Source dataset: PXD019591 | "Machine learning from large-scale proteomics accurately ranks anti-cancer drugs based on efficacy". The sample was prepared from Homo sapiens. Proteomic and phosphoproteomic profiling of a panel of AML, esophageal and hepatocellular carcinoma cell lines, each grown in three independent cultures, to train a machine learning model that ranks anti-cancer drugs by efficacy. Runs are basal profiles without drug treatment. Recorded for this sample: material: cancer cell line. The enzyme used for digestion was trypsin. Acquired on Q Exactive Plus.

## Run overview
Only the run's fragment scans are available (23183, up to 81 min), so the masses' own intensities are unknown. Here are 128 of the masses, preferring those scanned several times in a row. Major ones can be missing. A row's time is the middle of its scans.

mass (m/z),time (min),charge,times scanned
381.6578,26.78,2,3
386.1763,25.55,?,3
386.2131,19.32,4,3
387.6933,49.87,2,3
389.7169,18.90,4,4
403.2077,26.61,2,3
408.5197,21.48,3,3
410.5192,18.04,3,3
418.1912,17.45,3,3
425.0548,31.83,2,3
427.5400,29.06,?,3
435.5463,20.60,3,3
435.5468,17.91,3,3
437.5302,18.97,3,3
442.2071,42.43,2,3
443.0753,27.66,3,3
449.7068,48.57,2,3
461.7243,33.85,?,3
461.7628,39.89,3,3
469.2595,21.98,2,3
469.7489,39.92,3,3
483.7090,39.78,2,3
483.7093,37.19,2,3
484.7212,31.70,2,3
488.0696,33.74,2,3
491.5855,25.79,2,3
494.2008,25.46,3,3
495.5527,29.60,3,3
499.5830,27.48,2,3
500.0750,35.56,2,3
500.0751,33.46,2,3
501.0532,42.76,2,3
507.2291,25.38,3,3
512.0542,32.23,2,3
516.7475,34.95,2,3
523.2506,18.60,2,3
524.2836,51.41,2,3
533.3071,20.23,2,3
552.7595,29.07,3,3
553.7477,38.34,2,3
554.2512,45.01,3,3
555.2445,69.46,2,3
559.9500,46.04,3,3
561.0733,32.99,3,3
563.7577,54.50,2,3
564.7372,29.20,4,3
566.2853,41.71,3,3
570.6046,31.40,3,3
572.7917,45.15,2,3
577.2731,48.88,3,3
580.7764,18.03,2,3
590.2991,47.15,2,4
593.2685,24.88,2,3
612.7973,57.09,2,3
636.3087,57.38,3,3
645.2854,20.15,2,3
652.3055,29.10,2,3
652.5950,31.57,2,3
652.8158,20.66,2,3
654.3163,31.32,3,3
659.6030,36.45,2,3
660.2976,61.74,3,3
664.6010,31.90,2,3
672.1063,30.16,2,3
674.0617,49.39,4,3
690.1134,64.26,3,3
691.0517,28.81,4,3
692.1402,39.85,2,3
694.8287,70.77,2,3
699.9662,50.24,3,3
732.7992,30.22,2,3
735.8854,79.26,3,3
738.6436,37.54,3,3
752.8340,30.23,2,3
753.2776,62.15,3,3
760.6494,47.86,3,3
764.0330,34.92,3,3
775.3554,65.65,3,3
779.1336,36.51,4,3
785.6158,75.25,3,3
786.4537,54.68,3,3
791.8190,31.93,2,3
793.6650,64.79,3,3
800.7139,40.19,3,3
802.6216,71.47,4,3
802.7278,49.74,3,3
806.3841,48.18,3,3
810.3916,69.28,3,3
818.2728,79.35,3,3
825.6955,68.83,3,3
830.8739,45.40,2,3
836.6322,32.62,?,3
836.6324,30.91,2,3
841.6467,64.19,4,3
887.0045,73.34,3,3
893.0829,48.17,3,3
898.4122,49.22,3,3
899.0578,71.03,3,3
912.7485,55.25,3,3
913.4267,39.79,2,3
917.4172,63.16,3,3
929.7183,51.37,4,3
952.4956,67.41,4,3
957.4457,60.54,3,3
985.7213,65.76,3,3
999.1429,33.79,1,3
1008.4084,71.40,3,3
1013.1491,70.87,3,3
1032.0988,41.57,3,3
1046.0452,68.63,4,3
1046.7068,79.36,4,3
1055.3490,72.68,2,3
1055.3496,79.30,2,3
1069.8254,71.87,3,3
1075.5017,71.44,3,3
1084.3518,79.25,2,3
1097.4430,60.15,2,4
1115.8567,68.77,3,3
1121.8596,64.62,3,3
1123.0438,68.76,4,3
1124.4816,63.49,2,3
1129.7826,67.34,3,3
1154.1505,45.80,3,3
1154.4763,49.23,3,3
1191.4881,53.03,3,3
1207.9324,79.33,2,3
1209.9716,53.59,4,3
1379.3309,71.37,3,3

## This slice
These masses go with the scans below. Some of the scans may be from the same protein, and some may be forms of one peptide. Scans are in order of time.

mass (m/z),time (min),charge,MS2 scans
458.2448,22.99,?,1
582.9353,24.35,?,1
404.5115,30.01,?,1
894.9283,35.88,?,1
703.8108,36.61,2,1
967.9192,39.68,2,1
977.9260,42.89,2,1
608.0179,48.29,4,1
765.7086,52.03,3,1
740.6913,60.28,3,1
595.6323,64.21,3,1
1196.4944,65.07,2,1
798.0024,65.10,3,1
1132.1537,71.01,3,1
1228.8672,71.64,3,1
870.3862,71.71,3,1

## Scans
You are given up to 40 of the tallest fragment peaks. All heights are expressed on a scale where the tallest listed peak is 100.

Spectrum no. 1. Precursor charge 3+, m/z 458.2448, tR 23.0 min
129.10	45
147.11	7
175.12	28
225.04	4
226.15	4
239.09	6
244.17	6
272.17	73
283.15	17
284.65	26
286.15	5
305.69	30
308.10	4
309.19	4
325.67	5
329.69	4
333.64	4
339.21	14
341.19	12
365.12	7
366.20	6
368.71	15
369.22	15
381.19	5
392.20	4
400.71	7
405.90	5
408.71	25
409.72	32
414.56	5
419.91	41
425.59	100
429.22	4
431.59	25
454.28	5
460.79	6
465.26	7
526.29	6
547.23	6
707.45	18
Interpreted peaks: 175.12: y1 | 226.15: int KP | 272.17: y2 | 284.65: b5-98^2 | 286.15: b2 | 333.64: b5^2 | 369.22: y3 | 425.59: precursor-98^3 | 460.79: y8^2 | 707.45: y6
Match: RES[+79.9663]GRPIKPPR, probability 99%

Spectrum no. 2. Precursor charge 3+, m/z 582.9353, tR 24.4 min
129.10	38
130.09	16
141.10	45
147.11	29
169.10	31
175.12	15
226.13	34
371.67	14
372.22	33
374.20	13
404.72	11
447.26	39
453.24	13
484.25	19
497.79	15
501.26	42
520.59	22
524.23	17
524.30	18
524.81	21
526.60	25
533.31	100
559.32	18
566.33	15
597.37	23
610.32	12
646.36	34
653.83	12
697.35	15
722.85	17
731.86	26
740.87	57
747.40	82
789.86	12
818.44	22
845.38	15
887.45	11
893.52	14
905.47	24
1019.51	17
Interpreted peaks: 129.10: y1-18 | 130.09: y1-17 | 141.10: a2 | 147.11: y1 | 169.10: b2 | 374.20: y7-98^2 | 453.24: y9-98^2 | 559.32: y5-98 | 610.32: y12-98^2 | 646.36: y6-98 | 653.83: y13-98^2 | 697.35: y14-98^2 | 740.87: y15-98^2 | 747.40: y7-98 | 789.86: y15^2 | 818.44: y8-98 | 845.38: y7 | 905.47: y9-98 | 1019.51: y10-98
Match: APSSSSLNSATSS[+79.9663]QSKK, probability 45%; else APSSSSLNSATSSQS[+79.9663]KK, probability 45%
Localization is not certain.

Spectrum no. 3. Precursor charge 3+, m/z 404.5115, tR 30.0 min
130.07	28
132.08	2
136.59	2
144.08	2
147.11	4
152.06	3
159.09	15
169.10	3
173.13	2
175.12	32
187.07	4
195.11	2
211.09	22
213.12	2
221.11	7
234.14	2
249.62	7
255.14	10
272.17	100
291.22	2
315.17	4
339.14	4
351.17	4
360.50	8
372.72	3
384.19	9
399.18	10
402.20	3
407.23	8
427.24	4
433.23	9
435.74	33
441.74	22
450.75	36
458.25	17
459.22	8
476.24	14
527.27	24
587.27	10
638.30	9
Interpreted peaks: 136.59: y2^2 | 159.09: imm. W | 169.10: b2-17 | 175.12: y1 | 187.07: int GE | 221.11: y3-17^2 | 255.14: y2-17 | 272.17: y2 | 315.17: b3 | 384.19: b4-18 | 402.20: b4 | 458.25: y3 | 459.22: b5 | 527.27: y4-98 | 587.27: b6
Match: KGESGQS[+79.9663]WPR, probability 99%

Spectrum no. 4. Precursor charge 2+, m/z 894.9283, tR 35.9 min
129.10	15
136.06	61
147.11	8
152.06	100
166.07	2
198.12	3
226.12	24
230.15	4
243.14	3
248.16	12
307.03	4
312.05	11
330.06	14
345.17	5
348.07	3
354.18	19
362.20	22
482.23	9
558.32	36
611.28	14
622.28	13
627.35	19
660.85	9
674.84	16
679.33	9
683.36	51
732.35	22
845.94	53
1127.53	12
Interpreted peaks: 129.10: y1-18 | 147.11: y1 | 198.12: int PQ-28 | 226.12: int PQ | 230.15: y2-18 | 248.16: y2 | 345.17: y3-17 | 354.18: int PQQ | 362.20: y3 | 482.23: int PQQQ | 558.32: y5 | 611.28: y10-17^2 | 627.35: y6-98 | 679.33: b6 | 683.36: y12-98^2 | 732.35: y12^2 | 845.94: precursor-98^2
Match: [-17.0265]-QITPQQQEKS[+79.9663]PVNTK, probability 99%

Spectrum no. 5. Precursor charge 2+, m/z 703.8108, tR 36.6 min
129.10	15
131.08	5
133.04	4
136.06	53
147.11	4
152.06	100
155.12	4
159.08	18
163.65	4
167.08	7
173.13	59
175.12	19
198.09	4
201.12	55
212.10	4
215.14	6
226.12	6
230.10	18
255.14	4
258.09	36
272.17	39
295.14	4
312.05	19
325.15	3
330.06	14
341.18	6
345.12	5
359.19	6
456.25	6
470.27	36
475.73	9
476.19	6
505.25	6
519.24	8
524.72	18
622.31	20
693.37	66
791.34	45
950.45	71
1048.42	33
Interpreted peaks: 131.08: int AS-28 | 133.04: imm. C(cam) | 159.08: int AS | 173.13: a2 | 175.12: y1 | 201.12: b2 | 230.10: int PC[+57.0215]-28 | 255.14: y2-17 | 258.09: int PC[+57.0215] | 272.17: y2 | 341.18: b4-18 | 345.12: int SPC[+57.0215] | 359.19: b4 | 470.27: y4 | 475.73: y9-98^2 | 476.19: y8^2 | 519.24: y10-98^2 | 524.72: y9^2 | 693.37: y7-98 | 791.34: y7 | 950.45: y9-98 | 1048.42: y9
Match: SLASPC[+57.0215]PGS[+79.9663]PTPR, probability 98%

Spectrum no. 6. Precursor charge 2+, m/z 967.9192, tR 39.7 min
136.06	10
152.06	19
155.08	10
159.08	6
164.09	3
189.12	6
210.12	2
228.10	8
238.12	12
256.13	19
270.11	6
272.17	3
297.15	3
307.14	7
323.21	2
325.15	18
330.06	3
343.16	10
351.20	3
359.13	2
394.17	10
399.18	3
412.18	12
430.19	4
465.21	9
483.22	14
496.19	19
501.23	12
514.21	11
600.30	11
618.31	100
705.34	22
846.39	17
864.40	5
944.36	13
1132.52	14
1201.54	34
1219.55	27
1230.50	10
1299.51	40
Interpreted peaks: 155.08: int PG | 159.08: int AS | 189.12: y2 | 238.12: int ASP-18 | 256.13: int ASP | 343.16: int SPGT | 351.20: int PGPV | 430.19: int PGTSS | 496.19: b5-18 | 501.23: int PGTSSA | 514.21: b5 | 600.30: y7-18 | 618.31: y7 | 705.34: y8 | 846.39: b9-18 | 864.40: b9 | 1132.52: b12-98 | 1219.55: b13-98 | 1230.50: b12 | 1299.51: b13-18
Match: SMAHSPGPVS[+79.9663]QASPGTSSAV, probability 75%; else SMAHS[+79.9663]PGPVSQASPGTSSAV, probability 10%
Localization is not certain.

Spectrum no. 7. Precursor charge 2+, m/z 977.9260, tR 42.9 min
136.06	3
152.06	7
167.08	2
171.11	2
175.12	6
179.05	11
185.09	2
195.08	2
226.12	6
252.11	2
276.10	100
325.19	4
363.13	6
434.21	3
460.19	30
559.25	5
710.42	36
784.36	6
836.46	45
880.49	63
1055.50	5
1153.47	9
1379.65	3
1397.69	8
Interpreted peaks: 167.08: int PS-18 | 179.05: y1 | 185.09: int PS | 226.12: int PQ | 252.11: b2 | 276.10: y2 | 325.19: int PQV | 363.13: y3 | 434.21: b4-98 | 460.19: y4 | 559.25: y5 | 784.36: y7 | 1153.47: b11-18 | 1397.69: b14-98
Match: NHLS[+79.9663]PQQGGATPQVPSPC[+57.0215], probability 85%; else NHLSPQQGGAT[+79.9663]PQVPSPC[+57.0215], probability 5%
Localization is not certain.

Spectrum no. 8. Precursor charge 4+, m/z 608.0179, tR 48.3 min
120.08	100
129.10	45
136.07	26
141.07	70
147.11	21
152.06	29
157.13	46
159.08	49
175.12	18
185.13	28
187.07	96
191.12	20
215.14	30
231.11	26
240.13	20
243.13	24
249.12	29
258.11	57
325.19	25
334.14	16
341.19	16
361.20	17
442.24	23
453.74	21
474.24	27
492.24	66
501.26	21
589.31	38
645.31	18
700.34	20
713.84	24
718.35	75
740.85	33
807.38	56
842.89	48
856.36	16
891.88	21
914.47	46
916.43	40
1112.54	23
Interpreted peaks: 120.08: imm. F | 129.10: y1-18 | 147.11: y1 | 157.13: int AL-28 | 159.08: a2 | 185.13: int AL | 187.07: b2 | 215.14: int LE-28 | 231.11: int FT-18 | 243.13: int LE | 249.12: int FT | 258.11: b3 | 334.14: int FAD | 341.19: y3 | 442.24: y4 | 589.31: y5 | 807.38: b15-98^2 | 842.89: y15-98^2 | 856.36: b15^2 | 891.88: y15^2 | 914.47: y8 | 916.43: y16-98^2 | 1112.54: y10-98
Match: ADALEFADEEKES[+79.9663]PVEFTGHK, probability 99%

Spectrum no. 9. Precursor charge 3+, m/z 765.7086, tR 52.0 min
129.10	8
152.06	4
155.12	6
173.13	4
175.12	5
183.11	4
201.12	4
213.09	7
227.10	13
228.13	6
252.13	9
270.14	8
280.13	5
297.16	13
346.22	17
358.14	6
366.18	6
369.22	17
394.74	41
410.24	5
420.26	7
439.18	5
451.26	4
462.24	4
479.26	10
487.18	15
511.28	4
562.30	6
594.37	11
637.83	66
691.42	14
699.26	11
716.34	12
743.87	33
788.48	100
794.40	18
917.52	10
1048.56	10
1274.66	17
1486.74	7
Interpreted peaks: 173.13: a2 | 175.12: y1 | 183.11: b2-18 | 201.12: b2 | 213.09: int PD | 227.10: int PE | 228.13: int LN | 270.14: b3-98 | 346.22: y6^2 | 358.14: int PEM | 369.22: y3 | 394.74: y7^2 | 420.26: int PPPK | 439.18: int PDPE | 487.18: int PEME | 594.37: y5 | 637.83: y11^2 | 691.42: y6 | 699.26: int PDPEME | 743.87: y13^2 | 788.48: y7 | 794.40: y14^2 | 917.52: y8 | 1048.56: y9 | 1274.66: y11 | 1486.74: y13
Match: LSS[+79.9663]LNLTPDPEMEPPPKPPR, probability 80%; else LS[+79.9663]SLNLTPDPEMEPPPKPPR, probability 15%; else LSSLNLT[+79.9663]PDPEMEPPPKPPR, probability 5%
Localization is not certain.

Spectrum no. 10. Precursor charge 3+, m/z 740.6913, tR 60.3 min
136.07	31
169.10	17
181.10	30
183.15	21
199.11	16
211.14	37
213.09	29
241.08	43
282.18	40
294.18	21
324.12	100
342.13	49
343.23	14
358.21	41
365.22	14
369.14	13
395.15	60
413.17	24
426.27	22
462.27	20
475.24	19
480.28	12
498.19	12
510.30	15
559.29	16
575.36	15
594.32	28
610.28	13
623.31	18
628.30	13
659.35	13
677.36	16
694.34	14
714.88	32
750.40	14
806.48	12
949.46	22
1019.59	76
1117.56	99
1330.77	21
Interpreted peaks: 169.10: int AP | 181.10: int PT-18 | 183.15: int PL-28 | 199.11: int PT | 211.14: int PL | 241.08: b2-98 | 282.18: int APL | 342.13: b3-98 | 343.23: y3 | 413.17: b4-98 | 426.27: y4-98 | 475.24: y8^2 | 480.28: int PLAPT | 510.30: y10-98^2 | 559.29: y10^2 | 594.32: y17^3 | 623.31: b6-98 | 694.34: b7-98 | 714.88: y13^2 | 750.40: y14^2 | 806.48: y16-98^2 | 1019.59: y10-98 | 1117.56: y10 | 1330.77: y13-98
Match: [+42.0106]-S[+79.9663]ETAPLAPTIPAPAEKT[+79.9663]PVK, probability 75%; else [+42.0106]-SET[+79.9663]APLAPTIPAPAEKT[+79.9663]PVK, probability 10%
Localization is not certain.

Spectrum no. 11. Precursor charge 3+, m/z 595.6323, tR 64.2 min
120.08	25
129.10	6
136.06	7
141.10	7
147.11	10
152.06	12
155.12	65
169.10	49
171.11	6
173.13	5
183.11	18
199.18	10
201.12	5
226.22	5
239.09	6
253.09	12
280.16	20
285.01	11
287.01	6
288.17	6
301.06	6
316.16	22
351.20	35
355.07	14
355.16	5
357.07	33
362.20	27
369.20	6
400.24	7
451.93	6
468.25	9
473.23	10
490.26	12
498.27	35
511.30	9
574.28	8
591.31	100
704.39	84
Interpreted peaks: 120.08: imm. F | 129.10: y1-18 | 141.10: int PA-28 | 147.11: y1 | 169.10: int PA | 173.13: int SL-28 | 183.11: b2-98 | 201.12: int SL | 253.09: a2 | 280.16: b3-98 | 316.16: int PAF | 351.20: b4-98 | 362.20: y3 | 400.24: y7-18^2 | 473.23: y4-17 | 490.26: y4 | 498.27: b5-98 | 574.28: y5-17 | 591.31: y5 | 704.39: y6
Match: S[+79.9663]LPAFPTSSLLTQSQK, probability 90%

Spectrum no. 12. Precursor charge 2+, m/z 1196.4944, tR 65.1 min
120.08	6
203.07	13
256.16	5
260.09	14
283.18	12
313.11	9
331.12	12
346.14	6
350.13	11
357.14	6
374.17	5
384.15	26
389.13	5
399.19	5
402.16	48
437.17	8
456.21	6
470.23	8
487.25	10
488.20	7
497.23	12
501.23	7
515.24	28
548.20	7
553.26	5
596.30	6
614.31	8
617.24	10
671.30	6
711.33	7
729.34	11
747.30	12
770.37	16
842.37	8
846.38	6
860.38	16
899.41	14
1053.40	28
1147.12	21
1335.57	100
Interpreted peaks: 120.08: imm. F | 203.07: y2-98 | 256.16: int AAI | 260.09: b3 | 283.18: int PGK | 313.11: b4-18 | 331.12: b4 | 346.14: int VDM | 350.13: y3-98 | 374.17: a5 | 384.15: b5-18 | 389.13: int PMC[+57.0215] | 402.16: b5 | 437.17: y4-98 | 487.25: a6 | 488.20: int PMC[+57.0215]V | 497.23: b6-18 | 515.24: b6 | 596.30: b7-18 | 614.31: b7 | 617.24: int PMC[+57.0215]VE | 671.30: int PGKPMC[+57.0215] | 711.33: b8-18 | 729.34: b8 | 842.37: b9-18 | 860.38: b9 | 1053.40: y9-98 | 1335.57: y12-98
Match: SGDAAIVDMVPGKPMC[+57.0215]VESFS[+79.9663]D, probability 90%; else SGDAAIVDMVPGKPMC[+57.0215]VES[+79.9663]FSD, probability 5%
Localization is not certain.

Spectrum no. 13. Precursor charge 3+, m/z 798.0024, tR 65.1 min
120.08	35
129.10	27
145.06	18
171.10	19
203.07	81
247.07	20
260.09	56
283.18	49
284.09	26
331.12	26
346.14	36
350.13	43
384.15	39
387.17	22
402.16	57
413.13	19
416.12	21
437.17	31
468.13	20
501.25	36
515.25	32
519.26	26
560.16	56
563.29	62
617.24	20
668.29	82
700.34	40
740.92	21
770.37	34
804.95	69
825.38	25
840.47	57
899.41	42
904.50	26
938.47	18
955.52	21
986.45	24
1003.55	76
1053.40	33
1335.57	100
The same neutral mass as scan 12, in a different charge state and at about the same time. Recurring here: that scan's b3, b4, b5 and b6.
Interpreted peaks: 120.08: imm. F | 145.06: b2 | 203.07: y2-98 | 247.07: int DM | 260.09: b3 | 283.18: int PGK | 331.12: b4 | 346.14: int VDM | 350.13: y3-98 | 384.15: b5-18 | 402.16: b5 | 437.17: y4-98 | 515.25: b6 | 617.24: int PMC[+57.0215]VE | 668.29: y12-98^2 | 1053.40: y9-98 | 1335.57: y12-98
Match: SGDAAIVDMVPGKPMC[+57.0215]VESFS[+79.9663]D, probability 85%

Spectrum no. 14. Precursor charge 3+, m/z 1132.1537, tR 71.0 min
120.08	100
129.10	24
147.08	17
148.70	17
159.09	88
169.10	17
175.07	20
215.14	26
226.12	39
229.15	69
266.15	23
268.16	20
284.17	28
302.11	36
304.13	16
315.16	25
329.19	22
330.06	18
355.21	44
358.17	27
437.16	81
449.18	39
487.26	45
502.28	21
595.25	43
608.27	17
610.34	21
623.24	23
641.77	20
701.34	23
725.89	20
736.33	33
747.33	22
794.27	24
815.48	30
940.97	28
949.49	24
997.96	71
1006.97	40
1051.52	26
Interpreted peaks: 120.08: imm. F | 129.10: y1-18 | 147.08: a2 | 159.09: imm. W | 175.07: b2 | 215.14: int LT | 284.17: y2 | 302.11: int DW | 304.13: b3-18 | 355.21: y3 | 437.16: b4 | 449.18: int FDW | 502.28: y4 | 595.25: a5 | 623.24: b5 | 736.33: b6 | 815.48: y7 | 1006.97: y18-98^2
Match: SSFDWLTGSSTDPLVDHTS[+79.9663]PSS[+79.9663]DSLLFAHK, probability 25%; else SSFDWLTGSSTDPLVDHTS[+79.9663]PS[+79.9663]SDSLLFAHK, probability 20%; else SSFDWLTGSSTDPLVDHT[+79.9663]S[+79.9663]PSSDSLLFAHK, probability 15%; else SSFDWLTGSSTDPLVDHTSPS[+79.9663]S[+79.9663]DSLLFAHK, probability 5%
Localization is not certain.

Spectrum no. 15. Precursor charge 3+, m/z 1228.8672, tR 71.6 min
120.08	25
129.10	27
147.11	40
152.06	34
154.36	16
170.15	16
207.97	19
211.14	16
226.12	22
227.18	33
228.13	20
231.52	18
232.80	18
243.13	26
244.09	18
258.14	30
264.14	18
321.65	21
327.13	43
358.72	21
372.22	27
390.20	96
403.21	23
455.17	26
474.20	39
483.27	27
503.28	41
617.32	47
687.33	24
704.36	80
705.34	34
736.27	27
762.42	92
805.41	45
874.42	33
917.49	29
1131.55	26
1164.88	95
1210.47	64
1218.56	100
Interpreted peaks: 120.08: imm. F | 129.10: y1-18 | 147.11: y1 | 227.18: int LL | 228.13: int NL | 243.13: int LE | 244.09: int NE | 258.14: y2-18 | 327.13: b4-18 | 390.20: y3 | 403.21: y7^2 | 474.20: b5-18 | 503.28: y4 | 617.32: y5 | 687.33: y6-17 | 704.36: y6 | 736.27: b7 | 805.41: y7 | 874.42: y8-98 | 1131.55: y10-98 | 1210.47: b11 | 1218.56: y11-98
Match: EGSAFEDDDMLVSTTTSNLLLESEQS[+79.9663]TSNLNEK, probability 65%; else EGSAFEDDDMLVSTTTSNLLLES[+79.9663]EQSTSNLNEK, probability 20%
Localization is not certain.

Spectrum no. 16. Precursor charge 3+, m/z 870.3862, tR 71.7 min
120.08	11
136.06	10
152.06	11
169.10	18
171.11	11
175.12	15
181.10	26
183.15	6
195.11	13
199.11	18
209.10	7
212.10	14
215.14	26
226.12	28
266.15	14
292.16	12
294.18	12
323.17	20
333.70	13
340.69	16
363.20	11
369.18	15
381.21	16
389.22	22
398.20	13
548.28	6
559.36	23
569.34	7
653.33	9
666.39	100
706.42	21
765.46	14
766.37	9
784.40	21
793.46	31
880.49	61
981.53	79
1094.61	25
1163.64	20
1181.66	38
Interpreted peaks: 120.08: imm. F | 175.12: y1 | 559.36: y5 | 706.42: y6 | 793.46: y7 | 880.49: y8 | 981.53: y9 | 1094.61: y10 | 1163.64: y11-18 | 1181.66: y11
Match: S[+79.9663]C[+57.0215]SQNDSEEPTLSLTSSFGTILR, probability 45%; else SC[+57.0215]S[+79.9663]QNDSEEPTLSLTSSFGTILR, probability 20%; else SC[+57.0215]SQNDS[+79.9663]EEPTLSLTSSFGTILR, probability 15%; else SC[+57.0215]SQNDSEEPT[+79.9663]LSLTSSFGTILR, probability 5%
Localization is not certain.

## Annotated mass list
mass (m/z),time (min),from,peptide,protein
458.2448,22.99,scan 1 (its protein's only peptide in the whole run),RES[+79.9663]GRPIKPPR,BRD2 (rests on one peptide)
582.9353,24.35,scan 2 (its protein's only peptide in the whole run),APSSSSLNSATSS[+79.9663]QSKK (site uncertain),DNAJC21 (rests on one peptide)
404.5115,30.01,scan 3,KGESGQS[+79.9663]WPR,PTGES3
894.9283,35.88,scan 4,[-17.0265]-QITPQQQEKS[+79.9663]PVNTK,PRKDC
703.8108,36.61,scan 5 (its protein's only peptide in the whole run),SLASPC[+57.0215]PGS[+79.9663]PTPR,HASPIN (rests on one peptide)
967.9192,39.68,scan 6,SMAHSPGPVS[+79.9663]QASPGTSSAV (site uncertain),MICAL1
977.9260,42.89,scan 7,NHLS[+79.9663]PQQGGATPQVPSPC[+57.0215] (site uncertain),SENP3
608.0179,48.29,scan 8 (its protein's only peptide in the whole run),ADALEFADEEKES[+79.9663]PVEFTGHK,NOL9 (rests on one peptide)
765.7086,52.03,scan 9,LSS[+79.9663]LNLTPDPEMEPPPKPPR (site uncertain),MICAL1
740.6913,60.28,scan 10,[+42.0106]-S[+79.9663]ETAPLAPTIPAPAEKT[+79.9663]PVK (site uncertain),H1-3
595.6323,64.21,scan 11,S[+79.9663]LPAFPTSSLLTQSQK,LYST
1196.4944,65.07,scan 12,SGDAAIVDMVPGKPMC[+57.0215]VESFS[+79.9663]D (site uncertain),EEF1A1 (or a close relative)
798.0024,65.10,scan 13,SGDAAIVDMVPGKPMC[+57.0215]VESFS[+79.9663]D,EEF1A1 (or a close relative)
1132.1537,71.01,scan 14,SSFDWLTGSSTDPLVDHTS[+79.9663]PSS[+79.9663]DSLLFAHK (only a guess),"PRKDC, if the peptide is right"
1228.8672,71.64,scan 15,EGSAFEDDDMLVSTTTSNLLLESEQS[+79.9663]TSNLNEK (site uncertain),RAD21
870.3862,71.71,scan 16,S[+79.9663]C[+57.0215]SQNDSEEPTLSLTSSFGTILR (site uncertain),BRCA2

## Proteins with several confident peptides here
- Scans 6 and 9: 2 peptides of [F-actin]-monooxygenase MICAL1 (MICAL1, Q8TDZ2). These scans cover residues 613-632 and 816-835 of its 1067 residues.